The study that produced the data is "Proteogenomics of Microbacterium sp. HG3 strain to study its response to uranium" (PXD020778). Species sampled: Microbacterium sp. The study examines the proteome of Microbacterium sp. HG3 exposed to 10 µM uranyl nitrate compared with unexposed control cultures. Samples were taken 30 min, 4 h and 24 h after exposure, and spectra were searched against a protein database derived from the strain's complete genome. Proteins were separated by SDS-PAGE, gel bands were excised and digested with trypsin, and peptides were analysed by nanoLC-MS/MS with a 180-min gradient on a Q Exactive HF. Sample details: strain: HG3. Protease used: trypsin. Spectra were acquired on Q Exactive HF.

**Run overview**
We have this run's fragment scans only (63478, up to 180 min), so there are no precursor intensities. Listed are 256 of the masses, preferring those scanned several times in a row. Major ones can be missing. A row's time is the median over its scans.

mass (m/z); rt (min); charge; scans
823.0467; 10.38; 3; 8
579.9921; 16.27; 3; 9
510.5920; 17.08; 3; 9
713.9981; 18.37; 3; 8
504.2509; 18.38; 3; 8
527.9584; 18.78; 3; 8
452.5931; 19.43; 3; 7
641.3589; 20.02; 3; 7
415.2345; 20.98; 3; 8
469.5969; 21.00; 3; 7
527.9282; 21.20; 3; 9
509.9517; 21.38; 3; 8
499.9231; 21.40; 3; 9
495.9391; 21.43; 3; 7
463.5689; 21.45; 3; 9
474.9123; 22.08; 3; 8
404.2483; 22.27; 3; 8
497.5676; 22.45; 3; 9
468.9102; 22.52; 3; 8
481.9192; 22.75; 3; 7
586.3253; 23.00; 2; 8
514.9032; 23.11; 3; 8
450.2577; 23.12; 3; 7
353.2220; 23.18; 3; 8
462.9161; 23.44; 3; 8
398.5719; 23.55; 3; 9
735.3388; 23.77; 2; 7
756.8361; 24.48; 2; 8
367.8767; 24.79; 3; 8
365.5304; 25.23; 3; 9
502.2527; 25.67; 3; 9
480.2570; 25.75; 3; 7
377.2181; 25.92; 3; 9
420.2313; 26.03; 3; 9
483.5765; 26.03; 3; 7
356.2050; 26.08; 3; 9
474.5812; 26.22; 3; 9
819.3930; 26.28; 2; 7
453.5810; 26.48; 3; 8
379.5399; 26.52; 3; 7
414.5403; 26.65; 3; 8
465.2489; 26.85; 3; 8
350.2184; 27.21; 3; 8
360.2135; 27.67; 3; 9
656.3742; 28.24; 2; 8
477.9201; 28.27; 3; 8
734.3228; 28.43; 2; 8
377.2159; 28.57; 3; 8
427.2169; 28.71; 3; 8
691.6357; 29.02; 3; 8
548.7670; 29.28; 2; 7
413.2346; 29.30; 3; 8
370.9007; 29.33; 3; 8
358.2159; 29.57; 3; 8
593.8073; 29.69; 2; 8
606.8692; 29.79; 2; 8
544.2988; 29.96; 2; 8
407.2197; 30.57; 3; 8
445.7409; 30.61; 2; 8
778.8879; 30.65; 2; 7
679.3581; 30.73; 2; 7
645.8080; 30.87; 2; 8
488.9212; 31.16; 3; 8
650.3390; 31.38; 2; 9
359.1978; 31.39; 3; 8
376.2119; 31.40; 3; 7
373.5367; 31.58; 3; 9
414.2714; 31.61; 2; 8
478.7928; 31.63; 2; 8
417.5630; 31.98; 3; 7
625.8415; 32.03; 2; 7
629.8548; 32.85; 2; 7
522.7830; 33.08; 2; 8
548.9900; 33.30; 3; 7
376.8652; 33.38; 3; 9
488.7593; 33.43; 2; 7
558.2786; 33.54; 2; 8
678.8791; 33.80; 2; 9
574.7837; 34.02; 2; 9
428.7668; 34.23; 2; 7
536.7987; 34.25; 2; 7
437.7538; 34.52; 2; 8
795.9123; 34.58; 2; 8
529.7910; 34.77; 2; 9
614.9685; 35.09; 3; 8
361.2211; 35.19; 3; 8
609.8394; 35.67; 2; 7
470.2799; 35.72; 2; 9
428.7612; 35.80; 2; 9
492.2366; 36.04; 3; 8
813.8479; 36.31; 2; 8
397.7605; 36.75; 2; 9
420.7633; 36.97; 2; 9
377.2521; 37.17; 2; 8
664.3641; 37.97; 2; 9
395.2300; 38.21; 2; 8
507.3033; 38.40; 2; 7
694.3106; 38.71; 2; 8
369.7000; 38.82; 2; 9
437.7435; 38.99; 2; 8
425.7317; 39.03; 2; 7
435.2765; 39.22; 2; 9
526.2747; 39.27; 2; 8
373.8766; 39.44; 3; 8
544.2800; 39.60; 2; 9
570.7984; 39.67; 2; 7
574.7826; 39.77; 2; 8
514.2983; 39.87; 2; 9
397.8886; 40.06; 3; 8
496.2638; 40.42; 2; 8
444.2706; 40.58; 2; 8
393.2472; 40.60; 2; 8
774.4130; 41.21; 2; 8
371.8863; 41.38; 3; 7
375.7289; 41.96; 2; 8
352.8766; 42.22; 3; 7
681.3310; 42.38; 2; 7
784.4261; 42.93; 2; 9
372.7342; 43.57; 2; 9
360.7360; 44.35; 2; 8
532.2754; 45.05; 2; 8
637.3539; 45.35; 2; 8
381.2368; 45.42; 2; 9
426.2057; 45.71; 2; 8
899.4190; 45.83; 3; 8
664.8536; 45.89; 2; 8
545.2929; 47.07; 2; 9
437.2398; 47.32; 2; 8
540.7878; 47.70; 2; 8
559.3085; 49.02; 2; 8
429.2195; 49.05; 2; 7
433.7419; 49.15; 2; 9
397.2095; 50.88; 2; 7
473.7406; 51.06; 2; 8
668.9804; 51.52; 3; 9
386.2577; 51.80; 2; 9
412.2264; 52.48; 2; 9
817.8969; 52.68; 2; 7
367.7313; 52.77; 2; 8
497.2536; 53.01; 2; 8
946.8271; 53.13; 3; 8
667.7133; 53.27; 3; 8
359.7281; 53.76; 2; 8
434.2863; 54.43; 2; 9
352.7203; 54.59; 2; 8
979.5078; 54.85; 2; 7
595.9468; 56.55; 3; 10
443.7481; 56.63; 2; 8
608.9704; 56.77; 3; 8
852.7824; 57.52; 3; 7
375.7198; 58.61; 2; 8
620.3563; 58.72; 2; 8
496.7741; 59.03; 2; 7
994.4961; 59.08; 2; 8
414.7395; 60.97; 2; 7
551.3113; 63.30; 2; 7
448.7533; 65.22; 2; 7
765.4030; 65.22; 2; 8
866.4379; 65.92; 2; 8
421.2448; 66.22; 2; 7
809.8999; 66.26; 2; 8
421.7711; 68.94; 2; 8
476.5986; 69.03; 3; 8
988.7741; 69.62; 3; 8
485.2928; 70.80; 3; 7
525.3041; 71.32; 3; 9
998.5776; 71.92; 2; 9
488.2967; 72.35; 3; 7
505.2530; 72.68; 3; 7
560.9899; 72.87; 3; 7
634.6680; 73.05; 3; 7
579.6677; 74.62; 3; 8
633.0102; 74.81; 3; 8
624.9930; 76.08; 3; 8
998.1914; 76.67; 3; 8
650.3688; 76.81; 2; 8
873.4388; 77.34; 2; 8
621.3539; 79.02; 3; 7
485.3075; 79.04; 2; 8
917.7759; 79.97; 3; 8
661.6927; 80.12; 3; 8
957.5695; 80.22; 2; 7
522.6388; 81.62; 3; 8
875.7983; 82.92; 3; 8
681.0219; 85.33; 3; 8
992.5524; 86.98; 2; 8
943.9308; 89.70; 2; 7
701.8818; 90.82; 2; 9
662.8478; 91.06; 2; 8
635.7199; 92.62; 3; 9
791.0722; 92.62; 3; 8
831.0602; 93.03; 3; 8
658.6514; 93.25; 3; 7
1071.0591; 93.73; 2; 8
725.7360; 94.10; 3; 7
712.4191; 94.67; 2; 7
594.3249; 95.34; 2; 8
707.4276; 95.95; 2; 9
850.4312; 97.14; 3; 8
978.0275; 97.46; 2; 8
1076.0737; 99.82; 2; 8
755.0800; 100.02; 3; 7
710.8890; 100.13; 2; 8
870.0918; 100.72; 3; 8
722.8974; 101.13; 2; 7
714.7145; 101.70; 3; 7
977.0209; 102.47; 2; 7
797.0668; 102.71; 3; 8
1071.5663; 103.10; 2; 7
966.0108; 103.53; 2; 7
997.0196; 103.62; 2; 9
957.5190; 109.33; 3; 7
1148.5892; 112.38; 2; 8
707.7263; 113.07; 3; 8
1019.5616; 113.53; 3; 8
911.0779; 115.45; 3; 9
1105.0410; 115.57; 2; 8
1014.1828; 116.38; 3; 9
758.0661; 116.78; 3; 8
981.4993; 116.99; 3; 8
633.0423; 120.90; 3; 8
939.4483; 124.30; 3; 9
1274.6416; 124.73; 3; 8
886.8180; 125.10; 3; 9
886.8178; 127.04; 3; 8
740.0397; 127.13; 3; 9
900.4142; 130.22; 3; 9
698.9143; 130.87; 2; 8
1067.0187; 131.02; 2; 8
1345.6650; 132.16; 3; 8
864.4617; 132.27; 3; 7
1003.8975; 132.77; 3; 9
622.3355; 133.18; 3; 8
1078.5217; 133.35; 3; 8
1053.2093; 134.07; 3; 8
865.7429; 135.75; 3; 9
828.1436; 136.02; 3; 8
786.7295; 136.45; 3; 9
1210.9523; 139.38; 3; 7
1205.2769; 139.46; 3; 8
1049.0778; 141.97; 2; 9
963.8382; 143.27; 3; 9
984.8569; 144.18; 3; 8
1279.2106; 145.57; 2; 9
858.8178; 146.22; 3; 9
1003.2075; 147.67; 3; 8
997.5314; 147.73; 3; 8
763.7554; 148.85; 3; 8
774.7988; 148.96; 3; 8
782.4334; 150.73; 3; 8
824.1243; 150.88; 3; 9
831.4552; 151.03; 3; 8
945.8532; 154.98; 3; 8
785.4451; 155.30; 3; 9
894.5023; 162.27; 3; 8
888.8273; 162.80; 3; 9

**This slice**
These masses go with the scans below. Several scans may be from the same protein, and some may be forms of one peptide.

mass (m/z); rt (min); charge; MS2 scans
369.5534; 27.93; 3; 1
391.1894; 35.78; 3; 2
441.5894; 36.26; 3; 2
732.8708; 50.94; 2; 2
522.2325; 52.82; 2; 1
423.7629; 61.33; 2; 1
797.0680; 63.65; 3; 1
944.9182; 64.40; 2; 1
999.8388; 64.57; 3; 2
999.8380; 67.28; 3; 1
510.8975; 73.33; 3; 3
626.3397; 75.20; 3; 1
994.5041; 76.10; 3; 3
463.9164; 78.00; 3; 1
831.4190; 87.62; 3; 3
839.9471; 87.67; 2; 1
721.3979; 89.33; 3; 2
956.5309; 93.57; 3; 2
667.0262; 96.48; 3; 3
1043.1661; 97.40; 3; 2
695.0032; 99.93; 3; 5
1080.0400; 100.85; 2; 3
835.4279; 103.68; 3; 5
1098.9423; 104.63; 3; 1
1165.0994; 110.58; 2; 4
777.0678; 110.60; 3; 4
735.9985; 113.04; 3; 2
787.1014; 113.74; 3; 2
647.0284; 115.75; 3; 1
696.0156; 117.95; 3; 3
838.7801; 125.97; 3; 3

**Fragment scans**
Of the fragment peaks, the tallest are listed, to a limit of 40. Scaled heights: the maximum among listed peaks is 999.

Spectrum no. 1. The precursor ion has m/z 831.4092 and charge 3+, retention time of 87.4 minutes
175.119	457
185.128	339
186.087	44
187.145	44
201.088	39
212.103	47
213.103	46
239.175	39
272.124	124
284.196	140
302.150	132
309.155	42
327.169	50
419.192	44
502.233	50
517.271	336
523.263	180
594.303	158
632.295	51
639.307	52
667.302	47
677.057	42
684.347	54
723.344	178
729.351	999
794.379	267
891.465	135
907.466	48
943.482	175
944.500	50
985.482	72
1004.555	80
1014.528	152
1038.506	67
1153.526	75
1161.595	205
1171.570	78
What each peak is:
729.351 → y7
175.119 → y1
517.271 → y5
1161.595 → y11
943.482 → y9
1014.528 → y10
272.124 → b3
632.295 → y6
327.169 → TQP internal
502.233 → b5-H2O
419.192 → b4
309.155 → TQP-H2O internal
Possible identities:
1. GVDFTQPTQSNGVFATLPDGVADR [highly likely, 90%]
Protein: a variant or close relative of Low specificity L-threonine aldolase (F6W70_02630, A0AAD3ZZA6, Microbacterium maritypicum)
Another precursor seems to contribute: IAVPNKGSLSETAADMLAEAGYAGR, 3+, precursor 831.42. Ions: b2 185.128, b3 284.196, y5 523.263, y7 723.344, y8 794.379, y9 907.466, y10 1038.506, y11 1153.526

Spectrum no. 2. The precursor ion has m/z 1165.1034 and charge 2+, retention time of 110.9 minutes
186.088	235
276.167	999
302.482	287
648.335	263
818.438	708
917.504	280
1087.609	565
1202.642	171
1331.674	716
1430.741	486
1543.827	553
What each peak is:
276.167 → y2
1331.674 → y13
818.438 → y8
1087.609 → y11
1543.827 → y15
1430.741 → y14
917.504 → y9
648.335 → y6
186.088 → b2
1202.642 → y12
Possible identities:
1. ANASLDDVLVEDGIVGISGIDTR [highly likely, 90%]

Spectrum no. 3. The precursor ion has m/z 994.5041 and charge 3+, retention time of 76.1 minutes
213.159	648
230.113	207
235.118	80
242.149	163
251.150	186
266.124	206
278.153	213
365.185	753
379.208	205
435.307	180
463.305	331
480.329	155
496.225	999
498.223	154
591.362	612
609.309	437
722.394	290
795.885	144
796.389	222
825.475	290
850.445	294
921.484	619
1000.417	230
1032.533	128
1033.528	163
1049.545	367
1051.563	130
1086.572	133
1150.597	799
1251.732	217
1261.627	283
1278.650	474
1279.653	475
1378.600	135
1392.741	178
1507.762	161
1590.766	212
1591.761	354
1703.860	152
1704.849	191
What each peak is:
496.225 → y4
1150.597 → y10
365.185 → y3
213.159 → b2
921.484 → y8
591.362 → b5
1279.653 → y11 iso1
1278.650 → y11
609.309 → y5
1049.545 → y9
1591.761 → b16 iso1
463.305 → b4
850.445 → y7
722.394 → y6
825.475 → b7
1261.627 → y11-NH3
796.389 → b16++ iso1
278.153 → y2
1590.766 → b16
230.113 → QT internal
266.124 → HQ internal
379.208 → LHQ internal
251.150 → LH internal
435.307 → a4
242.149 → IQ internal
1033.528 → y9-NH3 iso1
1703.860 → b17
795.885 → b16++
1086.572 → b10
1032.533 → y9-NH3
235.118 → PH internal
Possible identities:
1. VLLHQPHGGFGGTSSDIQTQAQLIMSMK [almost certain, 99%]
Protein: ATP-dependent Clp protease proteolytic subunit (NMQ05_07515, A0ACD4B9Y4, Microbacterium maritypicum)

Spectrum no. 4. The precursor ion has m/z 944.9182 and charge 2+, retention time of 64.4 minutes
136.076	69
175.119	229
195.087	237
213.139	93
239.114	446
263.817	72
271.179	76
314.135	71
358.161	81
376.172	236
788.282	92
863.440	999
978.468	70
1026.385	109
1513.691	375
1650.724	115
What each peak is:
863.440 → y6
239.114 → b2
195.087 → HG internal
376.172 → b3
175.119 → y1
1650.724 → y13
1026.385 → b9
358.161 → b3-H2O
271.179 → y2-NH3
978.468 → y7
136.076 → immonium Y
Possible identities:
1. THHGDTFDDPYEWLR [highly likely, 90%]
Protein: S9 family peptidase (PWF71_09785, A0AAJ5SJN0, Microbacterium maritypicum)

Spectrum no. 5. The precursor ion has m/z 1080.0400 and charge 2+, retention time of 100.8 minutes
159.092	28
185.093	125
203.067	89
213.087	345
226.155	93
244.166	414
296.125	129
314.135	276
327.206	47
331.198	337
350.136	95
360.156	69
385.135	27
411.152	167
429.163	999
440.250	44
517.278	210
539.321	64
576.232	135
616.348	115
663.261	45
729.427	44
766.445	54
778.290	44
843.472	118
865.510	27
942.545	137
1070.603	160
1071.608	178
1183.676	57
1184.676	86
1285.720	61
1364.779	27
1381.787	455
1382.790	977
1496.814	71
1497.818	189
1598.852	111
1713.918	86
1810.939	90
What each peak is:
429.163 → PDTD internal
1381.787 → y12
244.166 → y2
331.198 → y3
314.135 → PDT internal
517.278 → y4
1071.608 → y9 iso1
1070.603 → y9
942.545 → y8
296.125 → PDT-H2O internal
843.472 → y7
616.348 → y5
350.136 → b3
226.155 → y2-H2O
203.067 → b2
1496.814 → y13
360.156 → DFP internal
539.321 → PTLQV internal
1183.676 → y10
327.206 → VNL internal
663.261 → b6
440.250 → PTLQ internal
729.427 → y6
778.290 → b7
159.092 → immonium W
Possible identities:
1. SDFPDTDPTLQVNLVWSPK [almost certain, 99%]

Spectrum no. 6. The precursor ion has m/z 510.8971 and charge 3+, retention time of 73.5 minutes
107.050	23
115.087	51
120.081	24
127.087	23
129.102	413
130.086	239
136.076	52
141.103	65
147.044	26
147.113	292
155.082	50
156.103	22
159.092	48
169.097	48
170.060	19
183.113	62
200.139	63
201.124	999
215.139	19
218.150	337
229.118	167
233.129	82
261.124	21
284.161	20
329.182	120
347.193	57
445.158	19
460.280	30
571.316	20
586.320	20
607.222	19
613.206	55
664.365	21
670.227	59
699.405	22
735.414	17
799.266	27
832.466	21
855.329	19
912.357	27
What each peak is: no ion series assigned
Possible identities: not identified

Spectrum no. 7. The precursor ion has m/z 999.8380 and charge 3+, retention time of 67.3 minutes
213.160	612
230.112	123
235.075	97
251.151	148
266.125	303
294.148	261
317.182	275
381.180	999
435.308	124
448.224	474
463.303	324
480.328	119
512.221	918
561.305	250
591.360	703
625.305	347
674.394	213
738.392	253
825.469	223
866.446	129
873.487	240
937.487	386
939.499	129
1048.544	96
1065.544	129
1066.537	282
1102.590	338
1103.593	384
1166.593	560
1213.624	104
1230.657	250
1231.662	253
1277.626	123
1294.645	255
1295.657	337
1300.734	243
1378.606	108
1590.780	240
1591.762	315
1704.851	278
Against scan 3, this peptide measures about 16.00 Da heavier. The peaks in common include that scan's b2, b4, b5, b7 and b16. Moved by the same mass: scan 3's y2 to 294.148, y3 to 381.180, y4 to 512.221, y5 to 625.305, y6 to 738.392.
What each peak is:
381.180 → y3
512.221 → y4
591.360 → b5
213.160 → b2
1166.593 → y10
448.224 → y4-CH4SO
937.487 → y8
1103.593 → y10-CH4SO iso1
625.305 → y5
1102.590 → y10-CH4SO
1295.657 → y11 iso1
463.303 → b4
266.125 → HQ internal
1066.537 → b21++
317.182 → y3-CH4SO
294.148 → y2
1294.645 → y11
1231.662 → y11-CH4SO iso1
738.392 → y6
561.305 → y5-CH4SO
1230.657 → y11-CH4SO
1590.780 → b16
873.487 → y8-CH4SO
825.469 → b7
674.394 → y6-CH4SO
251.151 → LH internal
866.446 → y7
1065.544 → y9
435.308 → a4
1277.626 → y11-NH3
230.112 → QT internal
235.075 → SM(ox) internal
Possible identities:
1. VLLHQPHGGFGGTSSDIQTQAQLIMSM(ox)K [almost certain, 98%]
Protein: ATP-dependent Clp protease proteolytic subunit (NMQ05_07515, A0ACD4B9Y4, Microbacterium maritypicum)

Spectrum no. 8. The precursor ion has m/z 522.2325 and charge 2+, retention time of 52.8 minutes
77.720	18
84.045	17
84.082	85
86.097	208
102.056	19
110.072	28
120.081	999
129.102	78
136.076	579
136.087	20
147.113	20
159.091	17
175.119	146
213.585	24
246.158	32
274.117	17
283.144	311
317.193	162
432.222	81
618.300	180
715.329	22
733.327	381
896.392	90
What each peak is:
120.081 → immonium F
136.076 → immonium Y
733.327 → y6
283.144 → a2
618.300 → y5
317.193 → y3
175.119 → y1
896.392 → y7
432.222 → y4
246.158 → y2
159.091 → immonium W
Possible identities:
1. FYDWDAAR [almost certain, 99%]
Protein: Low specificity L-threonine aldolase (F6W70_02630, A0AAD3ZZA6, Microbacterium maritypicum)

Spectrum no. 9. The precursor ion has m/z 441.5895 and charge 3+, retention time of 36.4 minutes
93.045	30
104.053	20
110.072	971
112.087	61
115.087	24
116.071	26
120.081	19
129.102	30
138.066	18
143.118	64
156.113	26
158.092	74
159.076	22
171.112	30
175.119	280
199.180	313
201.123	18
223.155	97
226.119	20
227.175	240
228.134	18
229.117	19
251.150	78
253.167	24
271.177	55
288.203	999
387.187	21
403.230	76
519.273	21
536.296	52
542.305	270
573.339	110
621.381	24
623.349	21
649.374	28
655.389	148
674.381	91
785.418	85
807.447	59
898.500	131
What each peak is:
288.203 → y2
110.072 → immonium H
175.119 → y1
898.500 → y8-H2O
573.339 → y5
223.155 → a2
674.381 → y6
251.150 → b2
403.230 → y3
158.092 → y1-NH3
143.118 → GL-CO internal
112.087 → immonium R-NH3
807.447 → b7
271.177 → y2-NH3
536.296 → b4
171.112 → GL internal
649.374 → b5
621.381 → a5
159.076 → TG internal
519.273 → b4-NH3
387.187 → TGLD internal
229.117 → LD internal
201.123 → LD-CO internal
Possible identities:
1. HLREITGLDLR [almost certain, 99%]

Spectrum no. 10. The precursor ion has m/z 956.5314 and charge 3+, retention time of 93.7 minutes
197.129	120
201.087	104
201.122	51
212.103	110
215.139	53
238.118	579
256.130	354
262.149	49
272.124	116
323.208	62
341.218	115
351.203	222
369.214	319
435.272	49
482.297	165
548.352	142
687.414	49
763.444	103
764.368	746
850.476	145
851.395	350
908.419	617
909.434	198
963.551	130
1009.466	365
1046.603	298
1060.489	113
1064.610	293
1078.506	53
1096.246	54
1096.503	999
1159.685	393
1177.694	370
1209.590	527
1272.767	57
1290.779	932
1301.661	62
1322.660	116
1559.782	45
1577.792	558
What each peak is:
1096.503 → y12
1290.779 → b12
764.368 → y8
908.419 → y10
238.118 → PGT-H2O internal
1577.792 → y17
1209.590 → y13
1159.685 → b11-H2O
1177.694 → b11
1009.466 → y11
256.130 → PGT internal
851.395 → y9
369.214 → LPGT internal
1046.603 → b10-H2O
1064.610 → b10
482.297 → PGTLI internal
850.476 → b8
548.352 → b5
963.551 → b9
197.129 → LT-H2O internal
1322.660 → y14
212.103 → PGG internal
763.444 → b7
1272.767 → b12-H2O
1078.506 → y12-H2O
215.139 → LT internal
201.122 → LS internal
262.149 → y2
435.272 → b4
1559.782 → y17-H2O
Possible identities:
1. LIAHLSQSLTLLPGTLISTGSPGGAGYSR [highly likely, 90%]

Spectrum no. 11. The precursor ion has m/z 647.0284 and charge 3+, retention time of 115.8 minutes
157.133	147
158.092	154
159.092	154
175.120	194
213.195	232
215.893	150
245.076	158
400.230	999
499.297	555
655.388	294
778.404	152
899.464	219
What each peak is:
400.230 → y4
499.297 → y5
655.388 → y7
899.464 → y9
175.120 → y1
245.076 → DE internal
158.092 → y1-NH3
159.092 → immonium W
157.133 → a2
Possible identities:
1. IAQWLTTLIDEGVVPAGR [highly likely, 90%]

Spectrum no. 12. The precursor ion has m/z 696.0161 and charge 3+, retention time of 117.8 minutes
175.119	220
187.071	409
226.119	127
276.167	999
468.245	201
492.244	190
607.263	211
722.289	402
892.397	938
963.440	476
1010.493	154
What each peak is:
276.167 → y2
892.397 → y8
963.440 → y9
187.071 → b2
722.289 → y6
175.119 → y1
607.263 → y5
468.245 → PQEL internal
492.244 → y4
226.119 → PQ internal
Possible identities:
1. ADAPQELLTALAGLDDTDTR [highly likely, 90%]

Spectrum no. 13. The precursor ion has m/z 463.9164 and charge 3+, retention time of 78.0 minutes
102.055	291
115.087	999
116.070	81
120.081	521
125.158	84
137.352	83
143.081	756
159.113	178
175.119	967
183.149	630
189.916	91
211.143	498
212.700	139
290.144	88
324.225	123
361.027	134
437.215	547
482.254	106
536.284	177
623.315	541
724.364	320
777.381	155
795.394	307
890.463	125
What each peak is:
115.087 → a2
175.119 → y1
143.081 → b2
183.149 → PL-CO internal
437.215 → y3
623.315 → y5
120.081 → immonium F
211.143 → PL internal
724.364 → y6
795.394 → y7
102.055 → immonium E
536.284 → y4
777.381 → y7-H2O
890.463 → y8-H2O
324.225 → PLL internal
482.254 → b5
290.144 → y2
Possible identities:
1. AAEPLLATSVFDR [almost certain, 99%]
Protein: ATP-dependent Clp protease proteolytic subunit (NMQ05_07515, A0ACD4B9Y4, Microbacterium maritypicum)

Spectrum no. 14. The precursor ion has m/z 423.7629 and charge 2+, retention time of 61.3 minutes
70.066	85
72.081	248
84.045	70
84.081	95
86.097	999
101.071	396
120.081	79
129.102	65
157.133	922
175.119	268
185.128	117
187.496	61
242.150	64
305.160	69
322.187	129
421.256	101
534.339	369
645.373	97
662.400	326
What each peak is:
86.097 → immonium L/I
157.133 → a2
101.071 → immonium Q
534.339 → y4
662.400 → y5
175.119 → y1
72.081 → immonium V
322.187 → y2
185.128 → b2
421.256 → y3
645.373 → y5-NH3
120.081 → immonium F
84.045 → immonium Q-NH3
305.160 → y2-NH3
242.150 → LQ internal
Possible identities:
1. ALQLVFR [almost certain, 99%]
Protein: ROK family transcriptional regulator (NMQ05_00545, A0ACD4B6V8, Microbacterium maritypicum)

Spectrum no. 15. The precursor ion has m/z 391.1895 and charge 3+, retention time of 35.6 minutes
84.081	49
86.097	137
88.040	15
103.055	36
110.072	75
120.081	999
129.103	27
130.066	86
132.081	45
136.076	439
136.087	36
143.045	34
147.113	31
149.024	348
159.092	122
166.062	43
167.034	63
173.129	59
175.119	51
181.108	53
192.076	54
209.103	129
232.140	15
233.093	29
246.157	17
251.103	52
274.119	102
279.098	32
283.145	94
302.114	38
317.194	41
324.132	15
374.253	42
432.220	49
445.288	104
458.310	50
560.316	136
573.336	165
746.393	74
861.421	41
Compared with scan 8, the neutral mass is about 128.10 Da heavier. Moved by the same mass: that scan's y2 to 374.253 (y3 here), y3 to 445.288 (y4 here), y4 to 560.316 (y5 here), y5 to 746.393 (y6 here), y6 to 861.421 (y7 here).
What each peak is:
120.081 → immonium F
136.076 → immonium Y
560.316 → y5
159.092 → immonium W
445.288 → y4
274.119 → DW-CO internal
283.145 → a2
746.393 → y6
251.103 → YD-CO internal
84.081 → immonium K-NH3
374.253 → y3
861.421 → y7
302.114 → DW internal
279.098 → YD internal
147.113 → y1
129.103 → y1-H2O
88.040 → immonium D
Possible identities:
1. FYDWDAARK [almost certain, 99%]
Protein: Low specificity L-threonine aldolase (F6W70_02630, A0AAD3ZZA6, Microbacterium maritypicum)

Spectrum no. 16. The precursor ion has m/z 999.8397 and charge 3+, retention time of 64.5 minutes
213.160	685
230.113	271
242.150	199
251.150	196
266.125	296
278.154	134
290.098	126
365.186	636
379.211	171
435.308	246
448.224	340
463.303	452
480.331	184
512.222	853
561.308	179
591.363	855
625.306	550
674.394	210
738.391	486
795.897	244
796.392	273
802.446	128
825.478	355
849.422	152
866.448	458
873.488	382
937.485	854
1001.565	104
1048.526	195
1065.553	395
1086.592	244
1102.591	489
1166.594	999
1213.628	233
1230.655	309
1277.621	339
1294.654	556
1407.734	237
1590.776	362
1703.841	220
Same precursor as scan 7, but 3 min earlier. A modification may sit on another residue here, which would move the fragments between the two sites. Shared peaks include that scan's y4, y5, y6, y7, y8, y9, y10 and y11.
What each peak is:
1166.594 → y10
591.363 → b5
937.485 → y8
512.222 → y4
213.160 → b2
365.186 → y3
1294.654 → y11
625.306 → y5
1102.591 → y10-CH4SO
738.391 → y6
866.448 → y7
463.303 → b4
1065.553 → y9
873.488 → y8-CH4SO
1590.776 → b16
825.478 → b7
448.224 → y4-CH4SO
1277.621 → y11-NH3
1230.655 → y11-CH4SO
266.125 → HQ internal
796.392 → y14-H2O++
230.113 → QT internal
435.308 → a4
795.897 → b16++
1086.592 → b10
1407.734 → y12
1703.841 → b17
674.394 → y6-CH4SO
242.150 → IQ internal
251.150 → LH internal
1048.526 → y9-NH3
561.308 → y5-CH4SO
379.211 → LHQ internal
849.422 → y7-NH3
278.154 → y2
802.446 → y7-CH4SO
290.098 → SSD internal
Possible identities:
1. VLLHQPHGGFGGTSSDIQTQAQLIM(ox)SMK [highly likely, 95%]
Protein: ATP-dependent Clp protease proteolytic subunit (NMQ05_07515, A0ACD4B9Y4, Microbacterium maritypicum)

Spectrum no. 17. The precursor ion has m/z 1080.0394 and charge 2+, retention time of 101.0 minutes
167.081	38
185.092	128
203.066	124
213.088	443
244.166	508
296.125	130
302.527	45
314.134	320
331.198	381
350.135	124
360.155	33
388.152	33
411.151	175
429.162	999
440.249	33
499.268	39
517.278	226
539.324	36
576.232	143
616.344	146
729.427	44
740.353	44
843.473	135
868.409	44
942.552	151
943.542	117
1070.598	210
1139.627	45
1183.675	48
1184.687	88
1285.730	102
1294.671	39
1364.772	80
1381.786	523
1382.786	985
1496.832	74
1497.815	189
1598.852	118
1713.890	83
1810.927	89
The same precursor as scan 5 and at about the same time. Recurring here: that scan's y3, y4, y5, y6, y7, y9, y10 and y12.
What each peak is:
429.162 → PDTD internal
1381.786 → y12
244.166 → y2
331.198 → y3
314.134 → PDT internal
517.278 → y4
1070.598 → y9
616.344 → y5
843.473 → y7
296.125 → PDT-H2O internal
203.066 → b2
350.135 → b3
1183.675 → y10
729.427 → y6
499.268 → y4-H2O
440.249 → PTLQ internal
360.155 → DFP internal
Possible identities:
1. SDFPDTDPTLQVNLVWSPK [almost certain, 99%]

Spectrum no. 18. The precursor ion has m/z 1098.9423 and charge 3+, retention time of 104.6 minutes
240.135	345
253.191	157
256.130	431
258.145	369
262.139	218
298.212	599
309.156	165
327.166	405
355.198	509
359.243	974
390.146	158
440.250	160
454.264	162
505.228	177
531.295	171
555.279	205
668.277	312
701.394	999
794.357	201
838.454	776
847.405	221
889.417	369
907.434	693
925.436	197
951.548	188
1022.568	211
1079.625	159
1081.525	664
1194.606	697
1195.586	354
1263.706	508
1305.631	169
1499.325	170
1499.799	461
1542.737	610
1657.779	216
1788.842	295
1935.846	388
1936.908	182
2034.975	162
What each peak is:
701.394 → y7
359.243 → y3
838.454 → y8
298.212 → b3
1263.706 → y12
256.130 → PAS internal
327.166 → PASA internal
1022.568 → y10
555.279 → PASAID internal
951.548 → y9
531.295 → y5
1499.325 → y30++
440.250 → PASAI internal
Possible identities:
1. ALLPASAIDIAALRPSEGGLDLQAIHGIGDIAR [highly likely, 90%]
Another precursor seems to contribute: VGTFGGM(ox)QIPSVAVFMDGYQLGVEKYNEDK, 3+, precursor 1099.19. Ions: b3 258.145, y2 262.139, y4 505.228, b8 794.357, b9 907.434, y10 1194.606, y13 1542.737, y14 1657.779

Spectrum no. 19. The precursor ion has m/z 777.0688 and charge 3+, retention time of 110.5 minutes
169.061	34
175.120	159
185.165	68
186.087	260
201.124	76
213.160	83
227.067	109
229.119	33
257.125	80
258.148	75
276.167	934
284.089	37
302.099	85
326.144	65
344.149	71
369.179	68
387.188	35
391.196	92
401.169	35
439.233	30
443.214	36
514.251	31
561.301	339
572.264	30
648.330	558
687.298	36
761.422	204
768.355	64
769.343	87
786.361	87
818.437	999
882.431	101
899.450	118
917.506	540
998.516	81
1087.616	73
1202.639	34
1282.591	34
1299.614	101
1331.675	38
The same neutral mass as scan 2, in a different charge state and at about the same time. Recurring here: that scan's b2, y2, y6, y8, y9, y11, y12 and y13.
What each peak is:
818.437 → y8
276.167 → y2
648.330 → y6
917.506 → y9
561.301 → y5
186.087 → b2
761.422 → y7
175.120 → y1
899.450 → b9
882.431 → b9-NH3
1299.614 → b13
391.196 → y3
786.361 → b8
769.343 → b8-NH3
302.099 → EDG internal
213.160 → VL internal
998.516 → b10
257.125 → b3
201.124 → SL internal
258.148 → GIS internal
1087.616 → y11
185.165 → VL-CO internal
326.144 → b4-H2O
768.355 → b8-H2O
1331.675 → y13
284.089 → EDG-H2O internal
443.214 → LDDV internal
687.298 → b7
401.169 → VEDG internal
387.188 → ASLD internal
1202.639 → y12
1282.591 → b13-NH3
169.061 → b2-NH3
229.119 → LD internal
439.233 → b5-H2O
572.264 → b6
Possible identities:
1. ANASLDDVLVEDGIVGISGIDTR [almost certain, 99%]

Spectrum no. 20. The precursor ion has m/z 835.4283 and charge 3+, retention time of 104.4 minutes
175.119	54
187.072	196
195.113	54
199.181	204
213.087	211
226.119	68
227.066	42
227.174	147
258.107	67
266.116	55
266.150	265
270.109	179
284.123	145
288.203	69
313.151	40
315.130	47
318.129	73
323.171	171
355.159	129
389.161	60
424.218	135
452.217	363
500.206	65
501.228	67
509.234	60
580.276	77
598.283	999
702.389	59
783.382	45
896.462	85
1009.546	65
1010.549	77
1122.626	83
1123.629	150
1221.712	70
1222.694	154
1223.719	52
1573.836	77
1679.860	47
What each peak is: no ion series assigned
Possible identities: none found
Seems to contain ions of: ILDAAQFHILVTEGPDALPPAGEGA, 3+, precursor 834.77. Ions: b2 227.174, y6 501.228, y7 598.283, b8 896.462, b9 1009.546, b10 1122.626

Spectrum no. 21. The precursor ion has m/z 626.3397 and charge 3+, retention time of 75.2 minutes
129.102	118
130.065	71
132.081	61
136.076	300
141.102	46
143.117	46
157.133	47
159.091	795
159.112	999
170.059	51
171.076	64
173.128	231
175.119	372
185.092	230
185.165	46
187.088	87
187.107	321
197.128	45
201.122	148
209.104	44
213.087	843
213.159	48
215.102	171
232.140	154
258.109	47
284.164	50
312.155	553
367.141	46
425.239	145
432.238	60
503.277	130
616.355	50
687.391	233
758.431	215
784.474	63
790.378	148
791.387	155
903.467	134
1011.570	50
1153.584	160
What each peak is:
159.112 → a2
213.087 → PD internal
159.091 → immonium W
312.155 → VPD internal
175.119 → y1
187.107 → b2
687.391 → y6
173.128 → LS-CO internal
185.092 → PD-CO internal
758.431 → y7
215.102 → DV internal
1153.584 → y11
201.122 → LS internal
425.239 → PDVL internal
503.277 → y4
432.238 → y3
616.355 → y5
284.164 → b3
213.159 → VL internal
185.165 → VL-CO internal
197.128 → VP internal
209.104 → HA internal
Possible identities:
1. SVPDVLLSGNHAAIAAWR [almost certain, 99%]

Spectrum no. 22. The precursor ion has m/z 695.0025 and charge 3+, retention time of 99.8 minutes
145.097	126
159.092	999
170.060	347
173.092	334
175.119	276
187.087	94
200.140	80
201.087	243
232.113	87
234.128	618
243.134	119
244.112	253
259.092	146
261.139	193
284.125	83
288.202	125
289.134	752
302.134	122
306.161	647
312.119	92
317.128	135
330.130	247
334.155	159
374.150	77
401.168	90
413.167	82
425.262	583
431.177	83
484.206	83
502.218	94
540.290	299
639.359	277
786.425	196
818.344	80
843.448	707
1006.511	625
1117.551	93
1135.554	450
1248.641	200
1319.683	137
What each peak is:
159.092 → immonium W
843.448 → y7
306.161 → a2
1006.511 → y8
425.262 → y3
1135.554 → y9
173.092 → TA internal
540.290 → y4
639.359 → y5
175.119 → y1
330.130 → AEE internal
201.087 → AE internal
1248.641 → y10
786.425 → y6
334.155 → b2
259.092 → EE internal
1319.683 → y11
145.097 → TA-CO internal
288.202 → y2
302.134 → TAE internal
243.134 → LE internal
1117.551 → y9-H2O
312.119 → AEE-H2O internal
401.168 → AEEA internal
431.177 → TAEE internal
284.125 → TAE-H2O internal
Possible identities:
1. WFTAEEALEYGFVDHIR [almost certain, 99%]
Protein: ATP-dependent Clp protease proteolytic subunit (NMQ05_07515, A0ACD4B9Y4, Microbacterium maritypicum)

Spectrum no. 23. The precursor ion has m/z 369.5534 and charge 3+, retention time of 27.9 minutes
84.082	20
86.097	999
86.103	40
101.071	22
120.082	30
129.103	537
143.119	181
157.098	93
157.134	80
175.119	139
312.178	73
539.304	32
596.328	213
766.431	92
What each peak is:
86.097 → immonium L/I
129.103 → a2
596.328 → y5
175.119 → y1
157.098 → b2
766.431 → y7
312.178 → y2
539.304 → y4
101.071 → immonium Q
Possible identities:
1. GVIAGIGQVHR [almost certain, 99%]

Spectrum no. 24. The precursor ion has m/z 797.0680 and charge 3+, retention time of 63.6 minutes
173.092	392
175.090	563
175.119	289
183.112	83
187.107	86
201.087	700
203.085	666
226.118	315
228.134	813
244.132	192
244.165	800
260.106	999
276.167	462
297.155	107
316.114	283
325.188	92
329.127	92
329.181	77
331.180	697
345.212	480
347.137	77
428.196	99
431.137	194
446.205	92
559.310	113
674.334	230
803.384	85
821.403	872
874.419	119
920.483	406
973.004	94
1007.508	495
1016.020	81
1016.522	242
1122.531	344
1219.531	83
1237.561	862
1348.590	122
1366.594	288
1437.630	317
What each peak is:
260.106 → b3
203.085 → b2
175.090 → a2
1007.508 → y20-NH3++
276.167 → y2
226.118 → PGA internal
175.119 → y1
244.132 → GVS internal
874.419 → y8
428.196 → b5-H2O
446.205 → b5
325.188 → PGAV internal
1016.020 → y20++
Possible identities:
1. MAGVSPGAVSFALNGRPGVSEETR [highly likely, 90%]
Another precursor seems to contribute: GVAEDDSVFDDVTPK, 2+, precursor 797.36. Ions: b3 228.134, y2 244.165, y3 345.212, y5 559.310, y6 674.334, y7 821.403, y10 1122.531, y11 1237.561, y12 1366.594, y13 1437.630

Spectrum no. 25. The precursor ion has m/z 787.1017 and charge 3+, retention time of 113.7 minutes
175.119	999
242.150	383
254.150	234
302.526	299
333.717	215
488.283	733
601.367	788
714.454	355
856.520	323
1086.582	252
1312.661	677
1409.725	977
What each peak is:
175.119 → y1
1409.725 → y13
601.367 → y5
488.283 → y4
1312.661 → y12
242.150 → LQ internal
714.454 → y6
856.520 → y8
1086.582 → y10
254.150 → b3-H2O
Possible identities:
1. GTLQVLLAGPPPEDDAALIELAR [highly likely, 90%]

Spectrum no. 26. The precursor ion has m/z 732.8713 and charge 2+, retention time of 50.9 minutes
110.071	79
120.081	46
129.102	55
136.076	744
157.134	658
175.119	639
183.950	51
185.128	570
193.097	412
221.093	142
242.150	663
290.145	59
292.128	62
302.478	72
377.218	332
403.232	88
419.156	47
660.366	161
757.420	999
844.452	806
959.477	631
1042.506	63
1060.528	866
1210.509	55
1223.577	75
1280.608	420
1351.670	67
What each peak is:
757.420 → y7
1060.528 → y10
844.452 → y8
136.076 → immonium Y
242.150 → b3
157.134 → a2
175.119 → y1
959.477 → y9
185.128 → b2
1280.608 → y12
193.097 → GY-CO internal
660.366 → y6
221.093 → GY internal
403.232 → y3
1223.577 → y11
1042.506 → y10-H2O
292.128 → AGY internal
290.145 → y2
Possible identities:
1. LAGYTDSPGTVLDR [almost certain, 99%]
Protein: Glycosyltransferase (F6W70_14285, A0AAD3ZY34, Microbacterium maritypicum)

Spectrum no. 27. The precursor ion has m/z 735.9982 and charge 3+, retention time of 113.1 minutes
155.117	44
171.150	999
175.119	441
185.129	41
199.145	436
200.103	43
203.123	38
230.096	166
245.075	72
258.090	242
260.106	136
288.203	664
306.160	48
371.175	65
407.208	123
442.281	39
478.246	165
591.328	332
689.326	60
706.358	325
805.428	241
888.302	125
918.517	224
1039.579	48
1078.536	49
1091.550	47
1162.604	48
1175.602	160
What each peak is: no ion series assigned
Possible identities: no peptide assigned

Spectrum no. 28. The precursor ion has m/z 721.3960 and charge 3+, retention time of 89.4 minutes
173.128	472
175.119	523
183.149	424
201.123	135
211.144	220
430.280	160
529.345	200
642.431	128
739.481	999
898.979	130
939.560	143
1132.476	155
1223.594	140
What each peak is:
739.481 → y7
175.119 → y1
173.128 → TV-CO internal
183.149 → PL-CO internal
211.144 → PL internal
529.345 → y5
430.280 → y4
939.560 → y9
201.123 → TV internal
642.431 → y6
Possible identities:
1. GTDTVVHLESLAAEPLVVGVR [highly likely, 90%]

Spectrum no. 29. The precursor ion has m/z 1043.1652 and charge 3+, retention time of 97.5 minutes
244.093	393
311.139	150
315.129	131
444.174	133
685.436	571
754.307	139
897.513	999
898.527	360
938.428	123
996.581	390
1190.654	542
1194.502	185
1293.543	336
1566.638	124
What each peak is:
897.513 → y8
685.436 → y6
1190.654 → y11
244.093 → b3
996.581 → y9
311.139 → YF internal
754.307 → b7
444.174 → b5
315.129 → b4
938.428 → b9
Possible identities:
1. DAGAEYFLAPADNC(cam)DEVVGHVPDGLQVIR [highly likely, 90%]

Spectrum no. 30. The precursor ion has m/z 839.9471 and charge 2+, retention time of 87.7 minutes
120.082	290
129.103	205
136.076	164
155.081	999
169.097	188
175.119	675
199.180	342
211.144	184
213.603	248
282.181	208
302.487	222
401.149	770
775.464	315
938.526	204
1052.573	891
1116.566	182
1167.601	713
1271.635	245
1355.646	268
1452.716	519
What each peak is:
155.081 → PG internal
1052.573 → y10
401.149 → PGMD internal
1167.601 → y11
175.119 → y1
1452.716 → y14
199.180 → a2
775.464 → y7
1355.646 → y13
938.526 → y8
211.144 → IP internal
136.076 → immonium Y
Possible identities:
1. LIPGMDGGYTIATLTR [highly likely, 90%]
Protein: Glycosyltransferase (F6W70_14285, A0AAD3ZY34, Microbacterium maritypicum)

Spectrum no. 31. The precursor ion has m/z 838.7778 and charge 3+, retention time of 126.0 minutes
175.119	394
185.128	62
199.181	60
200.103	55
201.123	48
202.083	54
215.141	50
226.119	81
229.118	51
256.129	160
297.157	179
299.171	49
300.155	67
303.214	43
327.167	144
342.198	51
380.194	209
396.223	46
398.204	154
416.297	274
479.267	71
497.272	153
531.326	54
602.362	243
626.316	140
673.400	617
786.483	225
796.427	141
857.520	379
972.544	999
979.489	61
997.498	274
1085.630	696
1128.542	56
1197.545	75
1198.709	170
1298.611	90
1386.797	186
What each peak is:
972.544 → y9
1085.630 → y10
673.400 → y6
175.119 → y1
857.520 → y8
997.498 → b12
416.297 → y3
602.362 → y5
786.483 → y7
380.194 → b5-H2O
1386.797 → y13
297.157 → PGAA internal
1198.709 → y11
256.129 → b3
398.204 → b5
497.272 → b6
327.167 → b4
796.427 → b9
626.316 → b7
1298.611 → b15-H2O
226.119 → PGA internal
300.155 → AVE internal
185.128 → AL internal
979.489 → b12-H2O
1128.542 → b13
200.103 → GAA internal
531.326 → y4
202.083 → SGG internal
229.118 → VE internal
215.141 → TL internal
299.171 → a4
201.123 → LS internal
396.223 → PGAAV internal
303.214 → y2
Possible identities:
1. TPGAAVEGLSGGMSTLIDALAADLKR [almost certain, 99%]

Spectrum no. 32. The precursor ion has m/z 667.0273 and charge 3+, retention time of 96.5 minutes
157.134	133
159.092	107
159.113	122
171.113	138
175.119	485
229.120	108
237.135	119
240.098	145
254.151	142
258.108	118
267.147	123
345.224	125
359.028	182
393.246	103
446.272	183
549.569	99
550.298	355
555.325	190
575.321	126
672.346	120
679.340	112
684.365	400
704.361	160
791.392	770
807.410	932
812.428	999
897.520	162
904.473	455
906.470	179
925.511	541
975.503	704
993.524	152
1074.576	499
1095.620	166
What each peak is:
812.428 → b7
791.392 → y7
975.503 → y9
925.511 → b8
1074.576 → y10
175.119 → y1
904.473 → y8
684.365 → b6
555.325 → b5
446.272 → y4
1095.620 → b10
897.520 → a8
704.361 → y6
240.098 → EQ-H2O internal
171.113 → AV internal
575.321 → y5
345.224 → y3
258.108 → EQ internal
229.120 → ID internal
Possible identities:
1. RIDAVEQIVALSEETGIR [highly likely, 90%]
Another precursor seems to contribute: HVELAEQVVSVGEEVFVK, 3+, precursor 666.69. Ions: b2 237.135, b5 550.298, b6 679.340, b8 906.470, y9 993.524

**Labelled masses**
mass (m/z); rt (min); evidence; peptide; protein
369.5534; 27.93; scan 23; GVIAGIGQVHR; -
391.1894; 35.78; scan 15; FYDWDAARK; Low specificity L-threonine aldolase (A0AAD3ZZA6)
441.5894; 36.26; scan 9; HLREITGLDLR; -
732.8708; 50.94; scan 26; LAGYTDSPGTVLDR; Glycosyltransferase (A0AAD3ZY34)
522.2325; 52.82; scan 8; FYDWDAAR; Low specificity L-threonine aldolase (A0AAD3ZZA6)
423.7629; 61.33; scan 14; ALQLVFR; ROK family transcriptional regulator (A0ACD4B6V8)
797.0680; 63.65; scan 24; MAGVSPGAVSFALNGRPGVSEETR; -
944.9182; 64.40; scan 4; THHGDTFDDPYEWLR; S9 family peptidase (A0AAJ5SJN0)
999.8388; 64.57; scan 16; VLLHQPHGGFGGTSSDIQTQAQLIM(ox)SMK; ATP-dependent Clp protease proteolytic subunit (A0ACD4B9Y4)
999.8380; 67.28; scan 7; VLLHQPHGGFGGTSSDIQTQAQLIMSM(ox)K; ATP-dependent Clp protease proteolytic subunit (A0ACD4B9Y4)
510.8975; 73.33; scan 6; unassigned; -
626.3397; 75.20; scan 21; SVPDVLLSGNHAAIAAWR; -
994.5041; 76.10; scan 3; VLLHQPHGGFGGTSSDIQTQAQLIMSMK; ATP-dependent Clp protease proteolytic subunit (A0ACD4B9Y4)
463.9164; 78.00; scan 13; AAEPLLATSVFDR; ATP-dependent Clp protease proteolytic subunit (A0ACD4B9Y4)
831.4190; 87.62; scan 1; GVDFTQPTQSNGVFATLPDGVADR; a variant or close relative of Low specificity L-threonine aldolase (A0AAD3ZZA6)
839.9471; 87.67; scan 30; LIPGMDGGYTIATLTR; Glycosyltransferase (A0AAD3ZY34)
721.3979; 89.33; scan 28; GTDTVVHLESLAAEPLVVGVR; -
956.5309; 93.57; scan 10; LIAHLSQSLTLLPGTLISTGSPGGAGYSR; -
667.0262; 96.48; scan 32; RIDAVEQIVALSEETGIR; -
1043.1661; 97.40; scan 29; DAGAEYFLAPADNC(cam)DEVVGHVPDGLQVIR; -
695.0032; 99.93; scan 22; WFTAEEALEYGFVDHIR; ATP-dependent Clp protease proteolytic subunit (A0ACD4B9Y4)
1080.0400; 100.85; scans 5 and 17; SDFPDTDPTLQVNLVWSPK; -
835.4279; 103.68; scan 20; unassigned; -
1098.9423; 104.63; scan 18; ALLPASAIDIAALRPSEGGLDLQAIHGIGDIAR; -
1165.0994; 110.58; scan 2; ANASLDDVLVEDGIVGISGIDTR; -
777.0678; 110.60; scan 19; ANASLDDVLVEDGIVGISGIDTR; -
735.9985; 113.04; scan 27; unassigned; -
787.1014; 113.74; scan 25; GTLQVLLAGPPPEDDAALIELAR; -
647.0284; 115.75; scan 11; IAQWLTTLIDEGVVPAGR; -
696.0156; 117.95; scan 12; ADAPQELLTALAGLDDTDTR; -
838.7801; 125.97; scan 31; TPGAAVEGLSGGMSTLIDALAADLKR; -

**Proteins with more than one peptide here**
- Scans 1, 8 and 15: 3 peptides of Low specificity L-threonine aldolase (F6W70_02630, A0AAD3ZZA6, Microbacterium maritypicum) or of its close relatives.
- Scans 3, 7, 13, 16 and 22: 3 peptides of ATP-dependent Clp protease proteolytic subunit (NMQ05_07515, A0ACD4B9Y4, Microbacterium maritypicum). These scans cover residues 2-14, 111-138 and 165-181 of its 198 residues.
- Scans 26 and 30: 2 peptides of Glycosyltransferase (F6W70_14285, A0AAD3ZY34, Microbacterium maritypicum). These scans cover residues 27-42 and 347-360 of its 468 residues.